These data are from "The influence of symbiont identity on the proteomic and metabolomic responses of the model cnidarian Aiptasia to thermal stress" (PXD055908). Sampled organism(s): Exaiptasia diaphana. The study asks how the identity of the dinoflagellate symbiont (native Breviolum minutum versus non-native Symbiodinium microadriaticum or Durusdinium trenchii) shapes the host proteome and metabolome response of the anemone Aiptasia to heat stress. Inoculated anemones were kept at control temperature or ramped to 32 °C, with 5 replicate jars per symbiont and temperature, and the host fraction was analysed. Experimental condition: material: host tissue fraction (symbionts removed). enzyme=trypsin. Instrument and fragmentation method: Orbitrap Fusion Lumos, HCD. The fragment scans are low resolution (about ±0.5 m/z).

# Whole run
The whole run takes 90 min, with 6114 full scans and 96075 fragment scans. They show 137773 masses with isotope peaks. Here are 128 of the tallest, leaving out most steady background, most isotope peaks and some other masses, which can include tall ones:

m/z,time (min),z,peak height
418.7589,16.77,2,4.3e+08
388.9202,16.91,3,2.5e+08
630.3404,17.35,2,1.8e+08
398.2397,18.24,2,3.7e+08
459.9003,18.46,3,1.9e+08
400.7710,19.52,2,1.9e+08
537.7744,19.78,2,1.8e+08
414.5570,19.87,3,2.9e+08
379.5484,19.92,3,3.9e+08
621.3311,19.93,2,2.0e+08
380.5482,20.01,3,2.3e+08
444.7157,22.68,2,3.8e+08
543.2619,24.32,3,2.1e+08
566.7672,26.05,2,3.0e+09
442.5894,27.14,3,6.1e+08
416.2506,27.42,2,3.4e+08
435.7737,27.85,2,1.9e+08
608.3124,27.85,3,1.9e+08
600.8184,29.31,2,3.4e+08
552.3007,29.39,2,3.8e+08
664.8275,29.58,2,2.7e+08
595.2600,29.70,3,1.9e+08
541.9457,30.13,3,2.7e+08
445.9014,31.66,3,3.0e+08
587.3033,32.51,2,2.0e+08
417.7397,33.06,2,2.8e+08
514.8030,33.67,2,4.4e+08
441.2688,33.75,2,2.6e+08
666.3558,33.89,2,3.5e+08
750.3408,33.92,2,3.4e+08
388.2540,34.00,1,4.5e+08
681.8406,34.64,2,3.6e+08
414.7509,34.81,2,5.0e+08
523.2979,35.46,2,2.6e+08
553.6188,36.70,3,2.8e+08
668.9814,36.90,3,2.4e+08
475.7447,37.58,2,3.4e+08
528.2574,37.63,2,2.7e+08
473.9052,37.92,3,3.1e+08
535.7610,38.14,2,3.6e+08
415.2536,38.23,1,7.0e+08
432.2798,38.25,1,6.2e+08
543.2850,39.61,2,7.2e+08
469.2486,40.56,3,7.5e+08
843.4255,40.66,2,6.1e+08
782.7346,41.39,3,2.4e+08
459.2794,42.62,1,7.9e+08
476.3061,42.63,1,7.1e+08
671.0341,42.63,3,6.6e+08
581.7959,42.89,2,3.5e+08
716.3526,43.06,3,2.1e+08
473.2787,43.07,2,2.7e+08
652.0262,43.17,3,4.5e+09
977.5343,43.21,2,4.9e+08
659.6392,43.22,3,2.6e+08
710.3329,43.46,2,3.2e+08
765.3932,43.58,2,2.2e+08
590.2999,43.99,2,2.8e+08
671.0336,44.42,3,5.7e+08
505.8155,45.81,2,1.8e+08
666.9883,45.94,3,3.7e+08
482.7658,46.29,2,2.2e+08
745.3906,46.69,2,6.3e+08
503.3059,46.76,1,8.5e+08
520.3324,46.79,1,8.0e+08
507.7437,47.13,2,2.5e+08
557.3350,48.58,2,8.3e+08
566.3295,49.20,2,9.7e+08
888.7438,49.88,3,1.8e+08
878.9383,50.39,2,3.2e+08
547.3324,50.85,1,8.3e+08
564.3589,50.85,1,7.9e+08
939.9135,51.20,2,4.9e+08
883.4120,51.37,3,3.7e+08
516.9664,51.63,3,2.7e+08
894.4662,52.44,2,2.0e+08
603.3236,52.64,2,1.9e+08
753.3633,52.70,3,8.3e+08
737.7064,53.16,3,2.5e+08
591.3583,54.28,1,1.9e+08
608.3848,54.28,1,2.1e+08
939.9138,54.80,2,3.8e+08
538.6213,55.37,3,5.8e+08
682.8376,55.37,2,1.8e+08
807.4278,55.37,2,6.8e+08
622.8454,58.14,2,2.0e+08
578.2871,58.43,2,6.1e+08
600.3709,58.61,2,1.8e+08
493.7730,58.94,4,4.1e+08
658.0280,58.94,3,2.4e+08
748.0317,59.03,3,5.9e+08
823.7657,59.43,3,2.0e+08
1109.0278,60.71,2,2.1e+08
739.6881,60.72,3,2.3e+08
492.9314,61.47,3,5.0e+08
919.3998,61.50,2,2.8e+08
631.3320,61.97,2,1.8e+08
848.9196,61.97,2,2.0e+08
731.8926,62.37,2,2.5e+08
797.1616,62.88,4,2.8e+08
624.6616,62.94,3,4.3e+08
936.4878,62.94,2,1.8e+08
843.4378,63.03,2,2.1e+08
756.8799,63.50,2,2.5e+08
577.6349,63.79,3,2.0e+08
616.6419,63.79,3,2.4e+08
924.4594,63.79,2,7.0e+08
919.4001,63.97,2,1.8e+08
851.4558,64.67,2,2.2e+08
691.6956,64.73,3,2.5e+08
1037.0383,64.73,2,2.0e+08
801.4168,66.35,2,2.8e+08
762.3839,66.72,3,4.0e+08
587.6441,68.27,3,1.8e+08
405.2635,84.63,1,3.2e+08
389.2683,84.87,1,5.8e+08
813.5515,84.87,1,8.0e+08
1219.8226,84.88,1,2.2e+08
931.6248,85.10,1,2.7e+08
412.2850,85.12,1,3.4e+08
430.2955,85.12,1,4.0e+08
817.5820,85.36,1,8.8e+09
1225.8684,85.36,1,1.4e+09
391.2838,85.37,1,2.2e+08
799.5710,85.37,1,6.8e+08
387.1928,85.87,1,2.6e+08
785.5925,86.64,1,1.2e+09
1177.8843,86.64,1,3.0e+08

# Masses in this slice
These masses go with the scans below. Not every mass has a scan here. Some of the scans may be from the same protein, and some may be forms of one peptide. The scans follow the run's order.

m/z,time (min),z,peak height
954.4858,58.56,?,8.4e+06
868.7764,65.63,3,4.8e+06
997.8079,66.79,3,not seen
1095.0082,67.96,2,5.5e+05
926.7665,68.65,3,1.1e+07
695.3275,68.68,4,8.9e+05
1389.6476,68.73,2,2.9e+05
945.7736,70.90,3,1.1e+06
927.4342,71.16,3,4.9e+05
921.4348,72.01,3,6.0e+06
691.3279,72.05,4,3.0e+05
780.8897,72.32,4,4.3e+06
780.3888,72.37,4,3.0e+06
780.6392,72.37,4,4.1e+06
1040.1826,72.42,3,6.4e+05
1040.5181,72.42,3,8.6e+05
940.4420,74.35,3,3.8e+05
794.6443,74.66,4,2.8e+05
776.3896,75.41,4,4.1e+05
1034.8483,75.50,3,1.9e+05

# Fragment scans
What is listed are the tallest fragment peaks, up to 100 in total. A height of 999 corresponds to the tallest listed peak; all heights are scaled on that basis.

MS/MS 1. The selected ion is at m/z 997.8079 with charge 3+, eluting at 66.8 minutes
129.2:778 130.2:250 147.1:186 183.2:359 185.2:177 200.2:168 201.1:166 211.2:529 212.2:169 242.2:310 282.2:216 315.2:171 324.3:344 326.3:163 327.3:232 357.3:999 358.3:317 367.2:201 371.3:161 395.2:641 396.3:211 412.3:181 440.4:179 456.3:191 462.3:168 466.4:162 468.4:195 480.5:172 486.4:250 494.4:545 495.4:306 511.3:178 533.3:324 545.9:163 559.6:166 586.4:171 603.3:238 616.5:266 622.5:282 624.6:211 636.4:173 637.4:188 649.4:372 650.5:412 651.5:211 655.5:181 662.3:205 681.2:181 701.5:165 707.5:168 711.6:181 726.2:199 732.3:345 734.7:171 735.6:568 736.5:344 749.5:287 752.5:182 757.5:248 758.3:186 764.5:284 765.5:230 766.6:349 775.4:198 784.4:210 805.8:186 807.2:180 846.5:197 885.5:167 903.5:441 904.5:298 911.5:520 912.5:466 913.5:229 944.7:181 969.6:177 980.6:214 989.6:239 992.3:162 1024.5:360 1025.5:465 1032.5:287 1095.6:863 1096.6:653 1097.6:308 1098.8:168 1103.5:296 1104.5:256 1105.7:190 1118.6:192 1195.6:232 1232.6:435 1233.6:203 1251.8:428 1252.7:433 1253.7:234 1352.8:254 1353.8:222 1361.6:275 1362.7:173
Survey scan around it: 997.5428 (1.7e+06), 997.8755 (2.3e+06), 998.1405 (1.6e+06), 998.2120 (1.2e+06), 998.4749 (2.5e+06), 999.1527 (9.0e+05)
Fragment ions: 147.1 = y1 +K; 462.3 = y4 +EEG; 533.3 = y5 +A; 662.3 = y6 +E; 775.4 = y7 +L; 846.5 = y8 +A; 903.5 = y9 +G; 1032.5 = y10 +E; 1103.5 = y11 +A; 1232.6 = y12 +E; 1361.6 = y13 +E; 681.2 = y13²⁺; 327.3 = b2 +[+57.0215]-RL; 456.3 = b3 +E; 603.3 = b4 +M[+15.9949]; 732.3 = b5 +E; 989.6 = b7 +KE; 1118.6 = b8 +E; 616.5 = b9²⁺ +L; 980.6 = b16²⁺; 129.2 = y1-H2O; 315.2 = y3-H2O; 885.5 = y9-H2O; 586.4 = b4-NH3; 766.6 = y15²⁺ or b12²⁺; 904.5 = y9 M+1; 1104.5 = y11 M+1; 1233.6 = y12 M+1; 1362.7 = y13 M+1
Likeliest peptide: [+57.0215]-RLEM[+15.9949]EKEELQTAVEEAEGALEAEEGK (65%)
Source protein: Myosin heavy chain (A0A913XA98), if the peptide is right

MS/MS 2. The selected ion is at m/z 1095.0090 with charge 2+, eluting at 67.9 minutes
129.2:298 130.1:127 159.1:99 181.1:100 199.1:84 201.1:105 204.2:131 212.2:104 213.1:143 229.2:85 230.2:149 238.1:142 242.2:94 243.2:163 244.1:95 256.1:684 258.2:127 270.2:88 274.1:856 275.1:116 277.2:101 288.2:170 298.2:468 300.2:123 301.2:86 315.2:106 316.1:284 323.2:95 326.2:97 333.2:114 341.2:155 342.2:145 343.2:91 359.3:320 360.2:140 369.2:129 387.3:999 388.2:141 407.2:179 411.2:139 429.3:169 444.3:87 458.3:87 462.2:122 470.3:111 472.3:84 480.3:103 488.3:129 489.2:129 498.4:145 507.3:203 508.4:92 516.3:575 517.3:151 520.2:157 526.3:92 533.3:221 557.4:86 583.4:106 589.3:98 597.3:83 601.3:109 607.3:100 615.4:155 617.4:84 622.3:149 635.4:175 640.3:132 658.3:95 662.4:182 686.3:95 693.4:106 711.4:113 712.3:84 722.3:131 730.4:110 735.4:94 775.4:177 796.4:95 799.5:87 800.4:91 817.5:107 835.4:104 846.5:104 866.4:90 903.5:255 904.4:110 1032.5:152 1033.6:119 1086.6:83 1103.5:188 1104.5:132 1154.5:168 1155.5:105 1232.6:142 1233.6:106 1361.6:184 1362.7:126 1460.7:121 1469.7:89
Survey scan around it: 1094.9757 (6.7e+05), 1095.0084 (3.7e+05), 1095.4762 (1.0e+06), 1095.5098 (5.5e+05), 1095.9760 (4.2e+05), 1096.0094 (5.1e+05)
Fragment ions: 204.2 = y2 +GK; 333.2 = y3 +E; 462.2 = y4 +E; 533.3 = y5 +A; 662.4 = y6 +E; 775.4 = y7 +L; 846.5 = y8 +A; 903.5 = y9 +G; 1032.5 = y10 +E; 1103.5 = y11 +A; 1232.6 = y12 +E; 1361.6 = y13 +E; 1460.7 = y14 +V; 316.1 = b2 +[+57.0215]-EE; 429.3 = b3 +L; 557.4 = b4 +Q; 658.3 = b5 +T; 129.2 = y1-H2O; 315.2 = y3-H2O; 444.3 = y4-H2O; 516.3 = y5-NH3; 298.2 = b2-H2O; 411.2 = b3-H2O; 640.3 = b5-H2O; 711.4 = b6-H2O; 159.1 = a1; 288.2 = a2; 800.4 = a7; 517.3 = y5-NH3 M+1; 904.4 = y9 M+1; 1033.6 = y10 M+1; 1104.5 = y11 M+1; 1233.6 = y12 M+1; 1362.7 = y13 M+1
Likeliest peptide: [+57.0215]-EELQTAVEEAEGALEAEEGK (55%); or E[+57.0215]ELQTAVEEAEGALEAEEGK (10%); or EE[+57.0215]LQTAVEEAEGALEAEEGK (10%)
The doubt is over which residue is modified.
Source protein: Myosin heavy chain (A0A913XA98), if the peptide is right

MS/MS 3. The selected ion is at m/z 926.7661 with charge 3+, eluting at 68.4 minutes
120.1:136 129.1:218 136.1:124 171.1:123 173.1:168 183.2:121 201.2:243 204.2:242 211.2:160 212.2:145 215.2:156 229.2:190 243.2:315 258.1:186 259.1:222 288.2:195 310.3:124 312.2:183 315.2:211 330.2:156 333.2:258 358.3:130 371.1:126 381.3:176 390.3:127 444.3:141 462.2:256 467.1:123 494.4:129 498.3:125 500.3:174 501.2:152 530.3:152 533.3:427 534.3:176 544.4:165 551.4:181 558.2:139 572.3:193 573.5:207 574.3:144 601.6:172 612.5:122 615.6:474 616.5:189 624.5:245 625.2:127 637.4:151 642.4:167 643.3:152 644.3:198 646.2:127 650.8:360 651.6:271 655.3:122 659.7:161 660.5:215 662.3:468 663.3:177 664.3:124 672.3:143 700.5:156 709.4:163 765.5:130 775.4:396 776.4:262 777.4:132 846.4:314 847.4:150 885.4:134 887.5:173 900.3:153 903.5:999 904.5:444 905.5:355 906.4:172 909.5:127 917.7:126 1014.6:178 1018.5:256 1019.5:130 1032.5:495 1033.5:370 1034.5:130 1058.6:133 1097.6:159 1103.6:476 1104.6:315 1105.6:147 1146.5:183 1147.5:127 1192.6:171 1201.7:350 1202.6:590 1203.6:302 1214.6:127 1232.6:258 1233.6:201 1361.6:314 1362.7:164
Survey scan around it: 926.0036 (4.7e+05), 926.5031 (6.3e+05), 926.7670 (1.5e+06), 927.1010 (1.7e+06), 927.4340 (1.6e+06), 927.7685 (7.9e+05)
Fragment ions: 204.2 = y2 +GK; 333.2 = y3 +E; 462.2 = y4 +E; 533.3 = y5 +A; 662.3 = y6 +E; 775.4 = y7 +L; 846.4 = y8 +A; 903.5 = y9 +G; 1032.5 = y10 +E; 1103.6 = y11 +A; 1232.6 = y12 +E; 1361.6 = y13 +E; 243.2 = b2 +LE; 390.3 = b3 +M[+15.9949]; 1018.5 = b8; 1146.5 = b9 +Q; 624.5 = b10²⁺ +T; 709.4 = b12²⁺ +AV; 129.1 = y1-H2O; 644.3 = y6-H2O; 885.4 = y9-H2O; 700.5 = b12-H2O²⁺; 215.2 = a2; 1214.6 = b22-H2O²⁺ or y12-H2O; 534.3 = y5 M+1; 663.3 = y6 M+1; 847.4 = y8 M+1; 904.5 = y9 M+1; 1019.5 = b8 M+1; 1033.5 = y10 M+1; 1104.6 = y11 M+1; 1147.5 = b9 M+1; 1233.6 = y12 M+1; 1362.7 = y13 M+1
Likeliest peptide: LEM[+15.9949]EKEELQTAVEEAEGALEAEEGK (99%)
Source protein: Myosin heavy chain (A0A913XA98)

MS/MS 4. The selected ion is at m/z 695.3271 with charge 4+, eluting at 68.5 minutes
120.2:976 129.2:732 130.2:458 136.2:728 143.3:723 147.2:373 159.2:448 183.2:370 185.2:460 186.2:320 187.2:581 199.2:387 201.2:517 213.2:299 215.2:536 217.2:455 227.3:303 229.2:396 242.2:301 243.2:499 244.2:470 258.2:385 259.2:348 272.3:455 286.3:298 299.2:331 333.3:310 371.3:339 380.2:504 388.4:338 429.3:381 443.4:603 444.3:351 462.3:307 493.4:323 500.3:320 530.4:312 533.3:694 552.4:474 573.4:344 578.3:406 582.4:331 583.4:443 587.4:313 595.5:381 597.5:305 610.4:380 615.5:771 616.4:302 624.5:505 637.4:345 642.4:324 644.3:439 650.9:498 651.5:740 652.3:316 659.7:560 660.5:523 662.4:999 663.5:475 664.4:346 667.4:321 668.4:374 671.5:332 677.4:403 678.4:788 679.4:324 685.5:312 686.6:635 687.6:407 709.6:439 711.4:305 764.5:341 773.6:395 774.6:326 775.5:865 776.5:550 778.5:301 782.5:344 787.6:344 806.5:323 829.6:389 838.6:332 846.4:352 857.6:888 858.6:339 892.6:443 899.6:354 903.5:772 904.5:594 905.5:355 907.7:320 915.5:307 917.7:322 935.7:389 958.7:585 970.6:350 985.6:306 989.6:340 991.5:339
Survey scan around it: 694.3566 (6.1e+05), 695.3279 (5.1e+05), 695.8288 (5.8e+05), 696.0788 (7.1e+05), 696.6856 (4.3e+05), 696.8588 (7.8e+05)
The same neutral mass as scan 3, in a different charge state and at about the same time. Shared peaks include that scan's b2, b12²⁺, y3, y4, y5, y6, y7 and y9.
Fragment ions: 147.2 = y1 +K; 333.3 = y3 +EG; 462.3 = y4 +E; 533.3 = y5 +A; 662.4 = y6 +E; 775.5 = y7 +L; 903.5 = y9 +GA; 243.2 = b2 +LE; 709.6 = b12²⁺; 838.6 = b14²⁺ +EE; 129.2 = y1-H2O; 215.2 = a2; 663.5 = y6 M+1
Likeliest peptide: LEM[+15.9949]EKEELQTAVEEAEGALEAEEGK (99%)
Source protein: Myosin heavy chain (A0A913XA98)

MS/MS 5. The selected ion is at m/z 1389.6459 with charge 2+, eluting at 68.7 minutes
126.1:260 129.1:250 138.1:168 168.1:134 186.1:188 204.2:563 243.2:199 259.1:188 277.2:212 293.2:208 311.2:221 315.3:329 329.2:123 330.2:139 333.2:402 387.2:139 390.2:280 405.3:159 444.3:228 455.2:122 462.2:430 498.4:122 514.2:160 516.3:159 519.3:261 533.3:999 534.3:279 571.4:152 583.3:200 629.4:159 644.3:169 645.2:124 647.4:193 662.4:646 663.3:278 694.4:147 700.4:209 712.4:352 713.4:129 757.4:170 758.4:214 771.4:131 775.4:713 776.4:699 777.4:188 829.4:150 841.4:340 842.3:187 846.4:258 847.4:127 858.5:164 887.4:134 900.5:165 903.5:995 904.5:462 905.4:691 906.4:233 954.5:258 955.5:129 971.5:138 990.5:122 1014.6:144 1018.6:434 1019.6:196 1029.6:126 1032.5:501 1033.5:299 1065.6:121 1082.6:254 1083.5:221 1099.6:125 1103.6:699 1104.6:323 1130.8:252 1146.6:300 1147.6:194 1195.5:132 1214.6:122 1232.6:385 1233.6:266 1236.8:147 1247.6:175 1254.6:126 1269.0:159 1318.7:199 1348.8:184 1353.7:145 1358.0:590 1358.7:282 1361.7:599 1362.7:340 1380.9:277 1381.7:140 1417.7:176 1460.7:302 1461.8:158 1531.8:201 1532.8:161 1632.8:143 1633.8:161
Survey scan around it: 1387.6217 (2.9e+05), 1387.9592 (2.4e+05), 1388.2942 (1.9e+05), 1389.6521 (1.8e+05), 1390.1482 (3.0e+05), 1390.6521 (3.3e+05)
Same neutral mass as scan 3, in a different charge state and at about the same time. Shared peaks include that scan's y6, y7, y8, y9, y10, y11, y12 and y13.
Fragment ions: 204.2 = y2 +GK; 333.2 = y3 +E; 462.2 = y4 +E; 533.3 = y5 +A; 662.4 = y6 +E; 775.4 = y7 +L; 846.4 = y8 +A; 903.5 = y9 +G; 1032.5 = y10 +E; 1103.6 = y11 +A; 1232.6 = y12 +E; 1361.7 = y13 +E; 1460.7 = y14 +V; 1531.8 = y15 +A; 1632.8 = y16 +T; 1130.8 = y21²⁺; 243.2 = b2 +LE; 390.2 = b3 +M[+15.9949]; 519.3 = b4 +E; 647.4 = b5 +K; 905.4 = b7 +EE; 1018.6 = b8 +L; 1146.6 = b9 +Q; 1247.6 = b10 +T; 1318.7 = b11 +A; 1417.7 = b12 +V; 129.1 = y1-H2O; 186.1 = y2-H2O; 315.3 = y3-H2O; 444.3 = y4-H2O; 516.3 = y5-NH3; 644.3 = y6-H2O; 829.4 = y8-NH3; 629.4 = b5-H2O; 887.4 = b7-H2O; 990.5 = a8; 757.4 = y7-H2O or y15-H2O²⁺; 758.4 = b6-H2O or y7-NH3; 1380.9 = parent-H2O²⁺; 534.3 = y5 M+1; 663.3 = y6 M+1; 847.4 = y8 M+1; 904.5 = y9 M+1; 906.4 = b7 M+1; 1019.6 = b8 M+1; 1033.5 = y10 M+1; 1104.6 = y11 M+1; 1147.6 = b9 M+1; 1233.6 = y12 M+1; 1362.7 = y13 M+1; 1461.8 = y14 M+1; 1532.8 = y15 M+1; 1633.8 = y16 M+1
Likeliest peptide: LEM[+15.9949]EKEELQTAVEEAEGALEAEEGK (99%)
Source protein: Myosin heavy chain (A0A913XA98)

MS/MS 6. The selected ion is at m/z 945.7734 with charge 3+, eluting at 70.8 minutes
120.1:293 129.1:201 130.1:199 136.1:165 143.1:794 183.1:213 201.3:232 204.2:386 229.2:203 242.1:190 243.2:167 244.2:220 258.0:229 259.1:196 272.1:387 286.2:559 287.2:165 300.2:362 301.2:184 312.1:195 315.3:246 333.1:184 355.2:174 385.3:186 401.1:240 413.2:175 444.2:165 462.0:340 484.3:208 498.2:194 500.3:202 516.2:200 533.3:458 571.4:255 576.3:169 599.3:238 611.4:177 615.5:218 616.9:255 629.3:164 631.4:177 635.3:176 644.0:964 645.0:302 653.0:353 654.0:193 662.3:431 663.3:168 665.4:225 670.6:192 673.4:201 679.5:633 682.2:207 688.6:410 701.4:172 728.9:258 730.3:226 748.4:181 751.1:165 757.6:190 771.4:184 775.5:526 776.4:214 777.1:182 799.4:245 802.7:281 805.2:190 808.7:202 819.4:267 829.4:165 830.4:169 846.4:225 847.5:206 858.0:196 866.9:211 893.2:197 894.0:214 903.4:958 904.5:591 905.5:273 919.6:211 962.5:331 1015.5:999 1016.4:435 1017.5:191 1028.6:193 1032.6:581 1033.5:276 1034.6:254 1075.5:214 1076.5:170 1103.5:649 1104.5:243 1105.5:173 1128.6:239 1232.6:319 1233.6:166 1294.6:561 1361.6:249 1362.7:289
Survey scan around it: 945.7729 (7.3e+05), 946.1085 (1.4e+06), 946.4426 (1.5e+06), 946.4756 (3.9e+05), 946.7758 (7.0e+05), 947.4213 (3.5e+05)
Fragment ions: 204.2 = y2 +GK; 333.1 = y3 +E; 533.3 = y5 +AE; 662.3 = y6 +E; 775.5 = y7 +L; 846.4 = y8 +A; 903.4 = y9 +G; 1032.6 = y10 +E; 1103.5 = y11 +A; 1232.6 = y12 +E; 616.9 = y12²⁺; 300.2 = b2 +LE[+57.0215]; 576.3 = b4 +M[+15.9949]E; 962.5 = b7 +KEE; 1075.5 = b8 +L; 653.0 = b10²⁺ +QT; 688.6 = b11²⁺ +A; 802.7 = b13²⁺ +VE; 866.9 = b14²⁺ +E; 129.1 = y1-H2O; 829.4 = y8-NH3; 1015.5 = y10-NH3; 728.9 = b12-H2O²⁺; 858.0 = b14-H2O²⁺; 272.1 = a2; 1361.6 = y13 or y24²⁺; 663.3 = y6 M+1; 776.4 = y7 M+1; 904.5 = y9 M+1; 1016.4 = y10-NH3 M+1; 1033.5 = y10 M+1; 1076.5 = b8 M+1; 1104.5 = y11 M+1; 1233.6 = y12 M+1
Likeliest peptide: LE[+57.0215]M[+15.9949]EKEELQTAVEEAEGALEAEEGK (25%); or [+57.0215]-LEM[+15.9949]EKEELQTAVEEAEGALEAEEGK (20%); or LEM[+15.9949]EKEE[+57.0215]LQTAVEEAEGALEAEEGK (15%); or LEM[+15.9949]E[+57.0215]KEELQTAVEEAEGALEAEEGK (10%)
The doubt is over which residue is modified.
Source protein: Myosin heavy chain (A0A913XA98), if the peptide is right

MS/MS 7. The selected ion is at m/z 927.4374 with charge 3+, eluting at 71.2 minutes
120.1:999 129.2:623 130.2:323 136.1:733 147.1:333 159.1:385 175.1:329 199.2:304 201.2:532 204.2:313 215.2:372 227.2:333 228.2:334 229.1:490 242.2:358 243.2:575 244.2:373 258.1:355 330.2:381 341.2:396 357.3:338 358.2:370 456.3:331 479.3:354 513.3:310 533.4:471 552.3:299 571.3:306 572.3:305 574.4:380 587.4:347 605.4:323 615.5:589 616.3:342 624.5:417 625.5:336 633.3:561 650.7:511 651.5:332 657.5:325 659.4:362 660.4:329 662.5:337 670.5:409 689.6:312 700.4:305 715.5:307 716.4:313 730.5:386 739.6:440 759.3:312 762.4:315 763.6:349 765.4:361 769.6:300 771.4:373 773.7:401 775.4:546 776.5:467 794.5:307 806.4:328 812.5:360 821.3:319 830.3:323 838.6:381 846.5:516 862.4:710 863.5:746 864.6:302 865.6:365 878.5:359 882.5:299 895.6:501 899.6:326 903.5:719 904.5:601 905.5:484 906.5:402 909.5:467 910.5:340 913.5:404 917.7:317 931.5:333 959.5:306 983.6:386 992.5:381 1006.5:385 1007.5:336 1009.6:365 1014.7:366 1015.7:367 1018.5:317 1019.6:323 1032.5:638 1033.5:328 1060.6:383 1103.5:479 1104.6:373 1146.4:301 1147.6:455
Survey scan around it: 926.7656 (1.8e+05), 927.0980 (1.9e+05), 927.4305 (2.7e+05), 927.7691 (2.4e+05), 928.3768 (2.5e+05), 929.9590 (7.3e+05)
Fragment ions: 147.1 = y1 +K; 204.2 = y2 +G; 533.4 = y5 +AEE; 662.5 = y6 +E; 775.4 = y7 +L; 846.5 = y8 +A; 903.5 = y9 +G; 1032.5 = y10 +E; 1103.5 = y11 +A; 552.3 = y11²⁺; 243.2 = b2 +LE; 1018.5 = b8; 838.6 = b14²⁺; 129.2 = y1-H2O; 215.2 = a2; 1033.5 = y10 M+1; 1104.6 = y11 M+1
Likeliest peptide: LEM[+15.9949]EKEELQTAVEEAEGALEAEEGK selected as M+2 (99%)
Source protein: Myosin heavy chain (A0A913XA98)

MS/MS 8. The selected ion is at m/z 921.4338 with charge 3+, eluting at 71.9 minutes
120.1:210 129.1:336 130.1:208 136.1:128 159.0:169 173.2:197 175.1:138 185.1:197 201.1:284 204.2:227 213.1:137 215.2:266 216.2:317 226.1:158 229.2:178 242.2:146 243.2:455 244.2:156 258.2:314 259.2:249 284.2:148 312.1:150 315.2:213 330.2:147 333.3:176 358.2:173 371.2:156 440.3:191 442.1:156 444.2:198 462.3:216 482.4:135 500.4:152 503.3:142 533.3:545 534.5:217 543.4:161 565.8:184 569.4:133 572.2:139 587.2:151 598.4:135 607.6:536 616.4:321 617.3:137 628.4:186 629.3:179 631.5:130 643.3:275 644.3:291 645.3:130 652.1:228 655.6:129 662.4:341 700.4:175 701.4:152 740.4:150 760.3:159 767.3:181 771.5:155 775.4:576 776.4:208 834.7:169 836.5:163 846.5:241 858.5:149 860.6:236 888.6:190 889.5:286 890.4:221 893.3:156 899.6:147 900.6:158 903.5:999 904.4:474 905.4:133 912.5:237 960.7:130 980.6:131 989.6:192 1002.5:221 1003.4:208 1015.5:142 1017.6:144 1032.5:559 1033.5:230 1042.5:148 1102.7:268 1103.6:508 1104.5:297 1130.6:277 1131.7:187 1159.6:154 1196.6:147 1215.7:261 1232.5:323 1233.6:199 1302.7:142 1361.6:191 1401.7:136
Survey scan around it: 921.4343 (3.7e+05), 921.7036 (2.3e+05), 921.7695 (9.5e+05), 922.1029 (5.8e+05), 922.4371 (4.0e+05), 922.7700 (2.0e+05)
Against scan 3, the neutral mass is about 16.00 Da lighter. The peaks in common include that scan's y6, y7, y8, y9, y10, y11, y12 and y13. Moved by the same mass, divided by the ion's charge: that scan's b8 to 1002.5, b10²⁺ to 616.4.
Fragment ions: 204.2 = y2 +GK; 333.3 = y3 +E; 462.3 = y4 +E; 533.3 = y5 +A; 662.4 = y6 +E; 775.4 = y7 +L; 846.5 = y8 +A; 903.5 = y9 +G; 1032.5 = y10 +E; 1103.6 = y11 +A; 1232.5 = y12 +E; 1361.6 = y13 +E; 243.2 = b2 +LE; 503.3 = b4 +ME; 760.3 = b6 +KE; 889.5 = b7 +E; 1002.5 = b8 +L; 565.8 = b9²⁺ +Q; 616.4 = b10²⁺ +T; 1302.7 = b11 +A; 652.1 = b11²⁺; 1401.7 = b12 +V; 1215.7 = b22²⁺; 129.1 = y1-H2O; 315.2 = y3-H2O; 444.2 = y4-H2O; 644.3 = y6-H2O; 1015.5 = y10-NH3; 215.2 = a2; 1130.6 = b9 or y21²⁺; 534.5 = y5 M+1; 776.4 = y7 M+1; 904.4 = y9 M+1; 1033.5 = y10 M+1; 1104.5 = y11 M+1; 1233.6 = y12 M+1
Likeliest peptide: LEMEKEELQTAVEEAEGALEAEEGK (99%)
Source protein: Myosin heavy chain (A0A913XA98)

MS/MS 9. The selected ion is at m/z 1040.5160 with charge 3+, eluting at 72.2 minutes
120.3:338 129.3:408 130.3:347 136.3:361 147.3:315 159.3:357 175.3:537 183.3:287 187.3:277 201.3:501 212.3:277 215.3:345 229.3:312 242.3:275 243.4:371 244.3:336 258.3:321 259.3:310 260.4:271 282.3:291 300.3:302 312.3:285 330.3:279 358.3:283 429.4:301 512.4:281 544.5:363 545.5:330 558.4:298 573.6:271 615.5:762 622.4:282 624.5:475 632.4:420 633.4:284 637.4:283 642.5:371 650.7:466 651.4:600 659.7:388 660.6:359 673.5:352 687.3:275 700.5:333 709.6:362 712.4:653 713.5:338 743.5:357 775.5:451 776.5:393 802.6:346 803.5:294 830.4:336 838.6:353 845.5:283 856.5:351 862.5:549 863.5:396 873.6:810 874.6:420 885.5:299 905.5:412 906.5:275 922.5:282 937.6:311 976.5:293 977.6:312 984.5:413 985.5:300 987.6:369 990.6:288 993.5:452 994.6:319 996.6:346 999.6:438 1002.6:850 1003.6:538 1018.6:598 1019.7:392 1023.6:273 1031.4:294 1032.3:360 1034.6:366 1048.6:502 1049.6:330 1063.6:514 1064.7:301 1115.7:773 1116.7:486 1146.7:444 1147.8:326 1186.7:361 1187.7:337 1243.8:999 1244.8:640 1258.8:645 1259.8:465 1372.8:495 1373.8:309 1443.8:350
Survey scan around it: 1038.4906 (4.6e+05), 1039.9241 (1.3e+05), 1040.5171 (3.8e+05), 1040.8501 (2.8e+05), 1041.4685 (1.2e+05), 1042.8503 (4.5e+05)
Fragment ions: 147.3 = y1 +K; 544.5 = y5; 673.5 = y6 +E; 802.6 = y7 +E; 873.6 = y8 +A; 1002.6 = y9 +E; 1115.7 = y10 +L; 558.4 = y10²⁺; 1186.7 = y11 +A; 1243.8 = y12 +G; 622.4 = y12²⁺; 1372.8 = y13 +E; 1443.8 = y14 +A; 905.5 = b7; 1018.6 = b8 +L; 1146.7 = b9 +Q; 624.5 = b10²⁺ +T; 709.6 = b12²⁺ +AV; 838.6 = b14²⁺ +EE; 242.3 = y2-H2O; 990.6 = a8; 1034.6 = parent-H2O³⁺; 874.6 = y8 M+1; 906.5 = b7 M+1; 1003.6 = y9 M+1; 1019.7 = b8 M+1; 1116.7 = y10 M+1; 1147.8 = b9 M+1; 1187.7 = y11 M+1; 1244.8 = y12 M+1; 1373.8 = y13 M+1
Likeliest peptide: LEM[+15.9949]EKEELQTAVEEAEGALEAEEGKVLK selected as M+1 (99%)
Source protein: Myosin heavy chain (A0A913XA98)

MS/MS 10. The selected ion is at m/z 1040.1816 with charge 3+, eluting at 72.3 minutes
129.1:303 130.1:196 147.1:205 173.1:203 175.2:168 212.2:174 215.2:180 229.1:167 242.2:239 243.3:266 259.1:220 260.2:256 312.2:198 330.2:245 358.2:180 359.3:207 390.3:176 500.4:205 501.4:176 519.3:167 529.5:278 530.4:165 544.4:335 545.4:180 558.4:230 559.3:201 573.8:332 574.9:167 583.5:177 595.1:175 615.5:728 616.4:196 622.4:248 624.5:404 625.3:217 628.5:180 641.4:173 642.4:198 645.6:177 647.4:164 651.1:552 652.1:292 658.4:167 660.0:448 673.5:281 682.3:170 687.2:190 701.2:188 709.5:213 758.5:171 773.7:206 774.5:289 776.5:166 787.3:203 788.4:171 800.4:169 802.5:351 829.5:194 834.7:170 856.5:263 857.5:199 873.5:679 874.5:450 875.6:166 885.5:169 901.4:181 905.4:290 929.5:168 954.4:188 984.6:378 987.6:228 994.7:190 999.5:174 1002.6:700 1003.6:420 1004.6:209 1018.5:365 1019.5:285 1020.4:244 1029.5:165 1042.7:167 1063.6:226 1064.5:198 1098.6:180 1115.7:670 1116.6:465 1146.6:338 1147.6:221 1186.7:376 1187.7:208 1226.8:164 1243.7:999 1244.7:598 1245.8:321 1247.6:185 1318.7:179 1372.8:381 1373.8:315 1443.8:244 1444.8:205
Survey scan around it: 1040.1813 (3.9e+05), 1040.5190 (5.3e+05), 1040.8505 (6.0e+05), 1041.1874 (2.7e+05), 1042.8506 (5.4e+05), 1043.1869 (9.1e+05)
Against scan 4, this peptide measures about 340.24 Da heavier. Shared peaks include scan 4's b2, b12²⁺ and y1. Shifted by that mass: scan 4's y3 to 673.5 (y6 here), y4 to 802.5 (y7 here), y5 to 873.5 (y8 here), y6 to 1002.6 (y9 here), y7 to 1115.7 (y10 here).
Fragment ions: 147.1 = y1 +K; 260.2 = y2 +L; 359.3 = y3 +V; 544.4 = y5 +GK; 673.5 = y6 +E; 802.5 = y7 +E; 873.5 = y8 +A; 1002.6 = y9 +E; 1115.7 = y10 +L; 558.4 = y10²⁺; 1186.7 = y11 +A; 1243.7 = y12 +G; 622.4 = y12²⁺; 1372.8 = y13 +E; 1443.8 = y14 +A; 243.3 = b2 +LE; 390.3 = b3 +M[+15.9949]; 519.3 = b4 +E; 647.4 = b5 +K; 905.4 = b7 +EE; 1018.5 = b8 +L; 1146.6 = b9 +Q; 573.8 = b9²⁺; 1247.6 = b10 +T; 624.5 = b10²⁺; 1318.7 = b11 +A; 660.0 = b11²⁺; 709.5 = b12²⁺ +V; 129.1 = y1-H2O; 242.2 = y2-H2O; 856.5 = y8-NH3; 984.6 = y9-H2O; 829.5 = b14-H2O²⁺; 929.5 = b16-H2O²⁺; 215.2 = a2; 1098.6 = y10-NH3 or y21-H2O²⁺; 874.5 = y8 M+1; 1003.6 = y9 M+1; 1019.5 = b8 M+1; 1116.6 = y10 M+1; 1147.6 = b9 M+1; 1187.7 = y11 M+1; 1244.7 = y12 M+1; 1373.8 = y13 M+1; 1444.8 = y14 M+1
Likeliest peptide: LEM[+15.9949]EKEELQTAVEEAEGALEAEEGKVLK (99%)
Source protein: Myosin heavy chain (A0A913XA98)

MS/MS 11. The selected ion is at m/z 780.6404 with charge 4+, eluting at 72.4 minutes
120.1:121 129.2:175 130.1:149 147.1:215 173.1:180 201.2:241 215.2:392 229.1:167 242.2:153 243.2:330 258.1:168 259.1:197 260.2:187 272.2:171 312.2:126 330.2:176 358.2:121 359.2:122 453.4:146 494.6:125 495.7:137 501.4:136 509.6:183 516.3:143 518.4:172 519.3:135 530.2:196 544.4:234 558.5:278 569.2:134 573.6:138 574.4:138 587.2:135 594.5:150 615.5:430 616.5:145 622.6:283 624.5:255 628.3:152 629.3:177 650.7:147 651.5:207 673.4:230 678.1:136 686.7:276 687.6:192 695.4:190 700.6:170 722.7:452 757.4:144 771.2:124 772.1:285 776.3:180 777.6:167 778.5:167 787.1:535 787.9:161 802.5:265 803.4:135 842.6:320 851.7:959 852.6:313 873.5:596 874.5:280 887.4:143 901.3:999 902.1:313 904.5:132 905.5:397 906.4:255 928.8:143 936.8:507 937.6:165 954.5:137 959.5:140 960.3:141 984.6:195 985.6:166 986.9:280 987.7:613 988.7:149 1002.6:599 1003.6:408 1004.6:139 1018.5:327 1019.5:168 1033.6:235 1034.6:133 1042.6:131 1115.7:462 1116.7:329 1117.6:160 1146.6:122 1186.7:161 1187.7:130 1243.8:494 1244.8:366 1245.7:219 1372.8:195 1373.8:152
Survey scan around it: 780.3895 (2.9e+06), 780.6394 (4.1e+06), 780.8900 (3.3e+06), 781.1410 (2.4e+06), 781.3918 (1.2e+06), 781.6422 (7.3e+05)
Fragment ions: 147.1 = y1 +K; 260.2 = y2 +L; 359.2 = y3 +V; 544.4 = y5 +GK; 673.4 = y6 +E; 802.5 = y7 +E; 873.5 = y8 +A; 1002.6 = y9 +E; 1115.7 = y10 +L; 558.5 = y10²⁺; 1186.7 = y11 +A; 1243.8 = y12 +G; 622.6 = y12²⁺; 1372.8 = y13 +E; 722.7 = y14²⁺ +A; 787.1 = y15²⁺ +E; 851.7 = y16²⁺ +E; 901.3 = y17²⁺ +V; 936.8 = y18²⁺ +A; 243.2 = b2 +LE; 776.3 = b6; 905.5 = b7 +E; 453.4 = b7²⁺; 1018.5 = b8 +L; 1146.6 = b9 +Q; 624.5 = b10²⁺ +T; 129.2 = y1-H2O; 242.2 = y2-H2O; 984.6 = y9-H2O; 887.4 = b7-H2O; 215.2 = a2; 803.4 = y7 M+1; 874.5 = y8 M+1; 906.4 = b7 M+1; 1003.6 = y9 M+1; 1019.5 = b8 M+1; 1116.7 = y10 M+1; 1187.7 = y11 M+1; 1244.8 = y12 M+1; 1373.8 = y13 M+1
Likeliest peptide: LEM[+15.9949]EKEELQTAVEEAEGALEAEEGKVLK selected as M+1 (99%)
Source protein: Myosin heavy chain (A0A913XA98)

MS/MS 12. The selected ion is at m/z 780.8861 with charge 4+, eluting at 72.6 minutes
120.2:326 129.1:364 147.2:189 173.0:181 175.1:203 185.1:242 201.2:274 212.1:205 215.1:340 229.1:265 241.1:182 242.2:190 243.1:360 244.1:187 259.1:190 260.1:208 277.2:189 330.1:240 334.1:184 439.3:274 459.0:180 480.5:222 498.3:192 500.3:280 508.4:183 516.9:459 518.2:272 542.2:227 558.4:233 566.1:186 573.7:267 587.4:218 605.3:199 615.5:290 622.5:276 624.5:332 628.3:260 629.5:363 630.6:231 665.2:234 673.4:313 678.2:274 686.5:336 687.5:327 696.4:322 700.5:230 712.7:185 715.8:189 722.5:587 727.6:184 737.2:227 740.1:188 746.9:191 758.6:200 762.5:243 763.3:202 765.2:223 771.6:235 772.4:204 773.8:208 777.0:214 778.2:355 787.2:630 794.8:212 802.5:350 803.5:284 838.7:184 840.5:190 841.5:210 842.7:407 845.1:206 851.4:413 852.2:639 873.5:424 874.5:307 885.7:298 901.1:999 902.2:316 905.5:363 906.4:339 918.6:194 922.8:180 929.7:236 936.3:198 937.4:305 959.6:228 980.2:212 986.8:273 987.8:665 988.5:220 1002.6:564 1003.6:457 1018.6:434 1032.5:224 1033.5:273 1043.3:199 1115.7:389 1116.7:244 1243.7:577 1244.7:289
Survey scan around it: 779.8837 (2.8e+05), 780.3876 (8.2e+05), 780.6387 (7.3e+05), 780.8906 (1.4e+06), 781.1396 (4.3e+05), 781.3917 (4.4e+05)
Fragment ions: 147.2 = y1 +K; 673.4 = y6; 802.5 = y7 +E; 873.5 = y8 +A; 1002.6 = y9 +E; 1115.7 = y10 +L; 558.4 = y10²⁺; 1243.7 = y12 +GA; 622.5 = y12²⁺; 722.5 = y14²⁺ +AE; 787.2 = y15²⁺ +E; 851.4 = y16²⁺ +E; 901.1 = y17²⁺ +V; 243.1 = b2 +LE; 905.5 = b7; 1018.6 = b8 +L; 129.1 = y1-H2O; 242.2 = y2-H2O; 215.1 = a2; 260.1 = y2 or b4²⁺; 1003.6 = y9 M+1; 1116.7 = y10 M+1; 1244.7 = y12 M+1
Likeliest peptide: LEM[+15.9949]EKEELQ[+0.9840]TAVEEAEGALEAEEGKVLK selected as M+1 (50%); or LEM[+15.9949]EKEELQTAVEEAEGALEAEEGKVLK selected as M+2 (40%)
Deamidation and a 13C precursor both add about 1 Da.
Source protein: Myosin heavy chain (A0A913XA98)

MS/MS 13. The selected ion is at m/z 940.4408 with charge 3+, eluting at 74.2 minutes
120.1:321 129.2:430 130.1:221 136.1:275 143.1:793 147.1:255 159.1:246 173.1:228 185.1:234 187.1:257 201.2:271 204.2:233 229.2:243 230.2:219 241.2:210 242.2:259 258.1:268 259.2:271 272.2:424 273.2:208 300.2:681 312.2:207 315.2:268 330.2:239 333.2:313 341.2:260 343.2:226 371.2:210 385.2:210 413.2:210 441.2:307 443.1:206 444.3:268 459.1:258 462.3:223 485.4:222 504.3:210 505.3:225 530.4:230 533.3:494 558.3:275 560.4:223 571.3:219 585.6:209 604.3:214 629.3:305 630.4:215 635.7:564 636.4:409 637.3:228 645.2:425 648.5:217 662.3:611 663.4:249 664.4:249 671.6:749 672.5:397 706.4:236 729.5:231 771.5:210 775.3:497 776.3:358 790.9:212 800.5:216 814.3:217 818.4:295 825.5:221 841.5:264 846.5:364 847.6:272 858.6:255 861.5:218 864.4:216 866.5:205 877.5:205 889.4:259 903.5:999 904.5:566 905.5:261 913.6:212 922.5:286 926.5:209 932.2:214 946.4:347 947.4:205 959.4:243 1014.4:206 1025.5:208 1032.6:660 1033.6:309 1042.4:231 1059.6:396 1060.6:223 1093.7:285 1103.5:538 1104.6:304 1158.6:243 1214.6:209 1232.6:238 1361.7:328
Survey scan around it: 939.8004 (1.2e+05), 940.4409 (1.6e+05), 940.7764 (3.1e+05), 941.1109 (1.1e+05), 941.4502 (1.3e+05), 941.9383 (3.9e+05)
Fragment ions: 147.1 = y1 +K; 204.2 = y2 +G; 333.2 = y3 +E; 462.3 = y4 +E; 533.3 = y5 +A; 662.3 = y6 +E; 775.3 = y7 +L; 846.5 = y8 +A; 903.5 = y9 +G; 1032.6 = y10 +E; 1103.5 = y11 +A; 1232.6 = y12 +E; 1361.7 = y13 +E; 300.2 = b2 +[+57.0215]-LE; 560.4 = b4 +ME; 946.4 = b7 +KEE; 1059.6 = b8 +L; 530.4 = b8²⁺; 129.2 = y1-H2O; 444.3 = y4-H2O; 143.1 = a1; 272.2 = a2; 663.4 = y6 M+1; 904.5 = y9 M+1; 947.4 = b7 M+1; 1033.6 = y10 M+1; 1060.6 = b8 M+1; 1104.6 = y11 M+1
Likeliest peptide: [+57.0215]-LEMEKEELQTAVEEAEGALEAEEGK (35%); or LE[+57.0215]MEKEELQTAVEEAEGALEAEEGK (30%)
The doubt is over which residue is modified.
Source protein: Myosin heavy chain (A0A913XA98), if the peptide is right

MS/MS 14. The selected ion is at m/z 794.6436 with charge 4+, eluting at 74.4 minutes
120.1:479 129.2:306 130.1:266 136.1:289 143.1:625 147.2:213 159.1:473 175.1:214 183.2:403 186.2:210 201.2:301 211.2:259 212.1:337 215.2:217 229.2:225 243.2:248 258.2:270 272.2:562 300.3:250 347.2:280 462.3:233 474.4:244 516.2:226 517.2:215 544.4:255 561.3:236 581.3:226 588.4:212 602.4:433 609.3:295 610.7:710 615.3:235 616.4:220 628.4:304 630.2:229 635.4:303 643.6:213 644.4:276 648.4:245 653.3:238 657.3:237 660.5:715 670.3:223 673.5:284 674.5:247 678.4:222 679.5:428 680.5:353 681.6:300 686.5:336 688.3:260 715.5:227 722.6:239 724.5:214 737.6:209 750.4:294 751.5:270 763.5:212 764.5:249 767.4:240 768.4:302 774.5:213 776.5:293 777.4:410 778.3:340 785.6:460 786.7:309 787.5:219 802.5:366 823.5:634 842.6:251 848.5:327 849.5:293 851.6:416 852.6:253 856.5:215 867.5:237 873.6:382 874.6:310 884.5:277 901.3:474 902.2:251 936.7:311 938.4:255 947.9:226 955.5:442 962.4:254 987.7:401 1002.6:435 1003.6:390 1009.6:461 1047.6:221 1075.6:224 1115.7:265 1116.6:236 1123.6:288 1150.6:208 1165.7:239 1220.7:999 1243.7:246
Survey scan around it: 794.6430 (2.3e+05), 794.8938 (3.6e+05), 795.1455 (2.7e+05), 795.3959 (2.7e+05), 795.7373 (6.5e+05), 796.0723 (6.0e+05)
Fragment ions: 147.2 = y1 +K; 544.4 = y5; 673.5 = y6 +E; 802.5 = y7 +E; 873.6 = y8 +A; 1002.6 = y9 +E; 1115.7 = y10 +L; 1243.7 = y12 +GA; 722.6 = y14²⁺ +AE; 851.6 = y16²⁺ +EE; 901.3 = y17²⁺ +V; 936.7 = y18²⁺ +A; 243.2 = b2 +LE; 776.5 = b6; 962.4 = b7 +E[+57.0215]; 1075.6 = b8 +L; 602.4 = b9²⁺ +Q; 688.3 = b11²⁺ +TA; 129.2 = y1-H2O; 856.5 = y8-NH3; 215.2 = a2; 1116.6 = y10 M+1
Likeliest peptide: LEM[+15.9949]EKEE[+57.0215]LQTAVEEAEGALEAEEGKVLK (30%); or LE[+57.0215]M[+15.9949]EKEELQTAVEEAEGALEAEEGKVLK (10%); or [+57.0215]-LEM[+15.9949]EKEELQTAVEEAEGALEAEEGKVLK (10%); or LEM[+15.9949]EKE[+57.0215]ELQTAVEEAEGALEAEEGKVLK (10%)
The doubt is over which residue is modified.
Source protein: Myosin heavy chain (A0A913XA98), if the peptide is right

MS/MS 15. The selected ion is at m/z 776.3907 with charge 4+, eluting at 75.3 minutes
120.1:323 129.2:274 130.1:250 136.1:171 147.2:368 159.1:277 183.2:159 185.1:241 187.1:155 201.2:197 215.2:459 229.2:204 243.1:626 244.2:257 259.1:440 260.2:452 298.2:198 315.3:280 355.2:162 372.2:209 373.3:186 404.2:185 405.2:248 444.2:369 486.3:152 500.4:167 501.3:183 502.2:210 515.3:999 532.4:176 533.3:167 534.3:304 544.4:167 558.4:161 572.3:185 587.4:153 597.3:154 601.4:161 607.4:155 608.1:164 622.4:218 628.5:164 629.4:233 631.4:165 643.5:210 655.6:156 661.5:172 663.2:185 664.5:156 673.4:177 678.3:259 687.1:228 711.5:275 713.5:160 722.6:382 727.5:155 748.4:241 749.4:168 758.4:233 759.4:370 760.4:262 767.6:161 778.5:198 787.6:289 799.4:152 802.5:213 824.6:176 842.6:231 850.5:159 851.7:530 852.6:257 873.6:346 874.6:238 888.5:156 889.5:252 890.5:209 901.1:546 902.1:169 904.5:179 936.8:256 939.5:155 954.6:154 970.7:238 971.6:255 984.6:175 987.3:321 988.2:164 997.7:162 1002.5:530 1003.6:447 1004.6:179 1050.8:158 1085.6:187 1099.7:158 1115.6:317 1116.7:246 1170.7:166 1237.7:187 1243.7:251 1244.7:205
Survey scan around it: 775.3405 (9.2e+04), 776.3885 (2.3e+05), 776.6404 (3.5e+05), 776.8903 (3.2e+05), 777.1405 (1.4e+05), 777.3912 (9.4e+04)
Against scan 10, this peptide measures about 15.99 Da lighter. Recurring here: scan 10's y1, y2, y5, y6, y7, y8, y10 and y12. Moved by the same mass: that scan's b5 to 631.4, b7 to 889.5.
Fragment ions: 147.2 = y1 +K; 260.2 = y2 +L; 544.4 = y5 +GKV; 673.4 = y6 +E; 802.5 = y7 +E; 873.6 = y8 +A; 1115.6 = y10 +LE; 1243.7 = y12 +GA; 722.6 = y14²⁺ +AE; 851.7 = y16²⁺ +EE; 901.1 = y17²⁺ +V; 936.8 = y18²⁺ +A; 987.3 = y19²⁺ +T; 243.1 = b2 +LE; 631.4 = b5 +MEK; 889.5 = b7 +EE; 129.2 = y1-H2O; 215.2 = a2; 984.6 = y9-H2O or b8-H2O; 1002.5 = y9 or b8; 874.6 = y8 M+1; 1116.7 = y10 M+1; 1244.7 = y12 M+1
Likeliest peptide: LEMEKEELQTAVEEAEGALEAEEGKVLK (99%)
Source protein: Myosin heavy chain (A0A913XA98)

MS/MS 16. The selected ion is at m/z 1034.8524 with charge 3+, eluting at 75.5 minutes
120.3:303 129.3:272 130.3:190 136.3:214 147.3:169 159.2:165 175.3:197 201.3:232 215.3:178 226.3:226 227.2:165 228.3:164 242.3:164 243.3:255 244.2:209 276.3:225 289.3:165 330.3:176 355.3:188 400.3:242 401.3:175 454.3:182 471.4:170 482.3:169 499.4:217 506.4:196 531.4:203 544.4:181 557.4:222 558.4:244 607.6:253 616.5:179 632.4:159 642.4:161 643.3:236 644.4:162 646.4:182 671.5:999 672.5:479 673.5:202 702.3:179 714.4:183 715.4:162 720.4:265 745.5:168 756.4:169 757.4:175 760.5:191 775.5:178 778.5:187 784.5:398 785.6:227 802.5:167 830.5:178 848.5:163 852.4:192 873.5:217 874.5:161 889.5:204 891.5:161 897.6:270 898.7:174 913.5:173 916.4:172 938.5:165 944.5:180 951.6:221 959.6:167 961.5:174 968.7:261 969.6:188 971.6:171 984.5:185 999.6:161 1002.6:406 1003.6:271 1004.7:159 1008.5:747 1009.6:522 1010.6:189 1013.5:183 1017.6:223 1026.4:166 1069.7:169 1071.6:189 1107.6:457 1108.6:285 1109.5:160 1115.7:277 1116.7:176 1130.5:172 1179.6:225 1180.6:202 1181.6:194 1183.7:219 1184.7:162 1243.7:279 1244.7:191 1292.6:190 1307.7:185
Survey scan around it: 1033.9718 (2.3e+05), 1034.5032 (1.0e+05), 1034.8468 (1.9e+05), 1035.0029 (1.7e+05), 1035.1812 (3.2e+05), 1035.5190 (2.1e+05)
The same neutral mass as scan 15, at another charge and at about the same time. Recurring here: scan 15's b7, y1, y5, y7, y8, y10 and y12.
Fragment ions: 147.3 = y1 +K; 544.4 = y5; 802.5 = y7 +EE; 873.5 = y8 +A; 1002.6 = y9 +E; 1115.7 = y10 +L; 1243.7 = y12 +GA; 1107.6 = y21²⁺; 889.5 = b7; 1130.5 = b9 +LQ; 616.5 = b10²⁺ +T; 830.5 = b14²⁺; 242.3 = y2-H2O; 784.5 = y7-H2O; 984.5 = b8-H2O or y9-H2O; 785.6 = y7-H2O M+1; 1003.6 = y9 M+1; 1116.7 = y10 M+1; 1244.7 = y12 M+1
Likeliest peptide: LEMEKEELQTAVEEAEGALEAEEGKVLK (99%)
Source protein: Myosin heavy chain (A0A913XA98)

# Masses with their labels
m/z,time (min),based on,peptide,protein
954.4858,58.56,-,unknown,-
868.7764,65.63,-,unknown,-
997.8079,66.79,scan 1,[+57.0215]-RLEM[+15.9949]EKEELQTAVEEAEGALEAEEGK (uncertain),"Myosin heavy chain (A0A913XA98), if the peptide is right"
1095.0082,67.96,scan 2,[+57.0215]-EELQTAVEEAEGALEAEEGK (uncertain),"Myosin heavy chain (A0A913XA98), if the peptide is right"
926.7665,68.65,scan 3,LEM[+15.9949]EKEELQTAVEEAEGALEAEEGK,Myosin heavy chain (A0A913XA98)
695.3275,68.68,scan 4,LEM[+15.9949]EKEELQTAVEEAEGALEAEEGK,Myosin heavy chain (A0A913XA98)
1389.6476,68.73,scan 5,LEM[+15.9949]EKEELQTAVEEAEGALEAEEGK,Myosin heavy chain (A0A913XA98)
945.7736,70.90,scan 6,LE[+57.0215]M[+15.9949]EKEELQTAVEEAEGALEAEEGK (only a guess),"Myosin heavy chain (A0A913XA98), if the peptide is right"
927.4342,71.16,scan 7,LEM[+15.9949]EKEELQTAVEEAEGALEAEEGK selected as M+2,Myosin heavy chain (A0A913XA98)
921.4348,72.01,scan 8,LEMEKEELQTAVEEAEGALEAEEGK,Myosin heavy chain (A0A913XA98)
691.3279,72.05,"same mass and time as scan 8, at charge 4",LEMEKEELQTAVEEAEGALEAEEGK,Myosin heavy chain (A0A913XA98)
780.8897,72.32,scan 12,LEM[+15.9949]EKEELQ[+0.9840]TAVEEAEGALEAEEGKVLK selected as M+1 (uncertain),Myosin heavy chain (A0A913XA98)
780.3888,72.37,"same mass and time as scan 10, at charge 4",LEM[+15.9949]EKEELQTAVEEAEGALEAEEGKVLK,Myosin heavy chain (A0A913XA98)
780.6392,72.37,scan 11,LEM[+15.9949]EKEELQTAVEEAEGALEAEEGKVLK selected as M+1,Myosin heavy chain (A0A913XA98)
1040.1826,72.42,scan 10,LEM[+15.9949]EKEELQTAVEEAEGALEAEEGKVLK,Myosin heavy chain (A0A913XA98)
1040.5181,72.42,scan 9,LEM[+15.9949]EKEELQTAVEEAEGALEAEEGKVLK selected as M+1,Myosin heavy chain (A0A913XA98)
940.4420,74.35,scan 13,[+57.0215]-LEMEKEELQTAVEEAEGALEAEEGK (only a guess),"Myosin heavy chain (A0A913XA98), if the peptide is right"
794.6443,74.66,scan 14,LEM[+15.9949]EKEE[+57.0215]LQTAVEEAEGALEAEEGKVLK (only a guess),"Myosin heavy chain (A0A913XA98), if the peptide is right"
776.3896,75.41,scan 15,LEMEKEELQTAVEEAEGALEAEEGKVLK,Myosin heavy chain (A0A913XA98)
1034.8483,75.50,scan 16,LEMEKEELQTAVEEAEGALEAEEGKVLK,Myosin heavy chain (A0A913XA98)

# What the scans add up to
- Scans 3, 4, 5, 7, 8, 9, 10, 11, 12, 15 and 16: 2 peptides of Myosin heavy chain (A0A913XA98). These scans cover residues 1519-1546 of its 1944 residues. Scans 1, 2, 6, 13 and 14 may belong here too.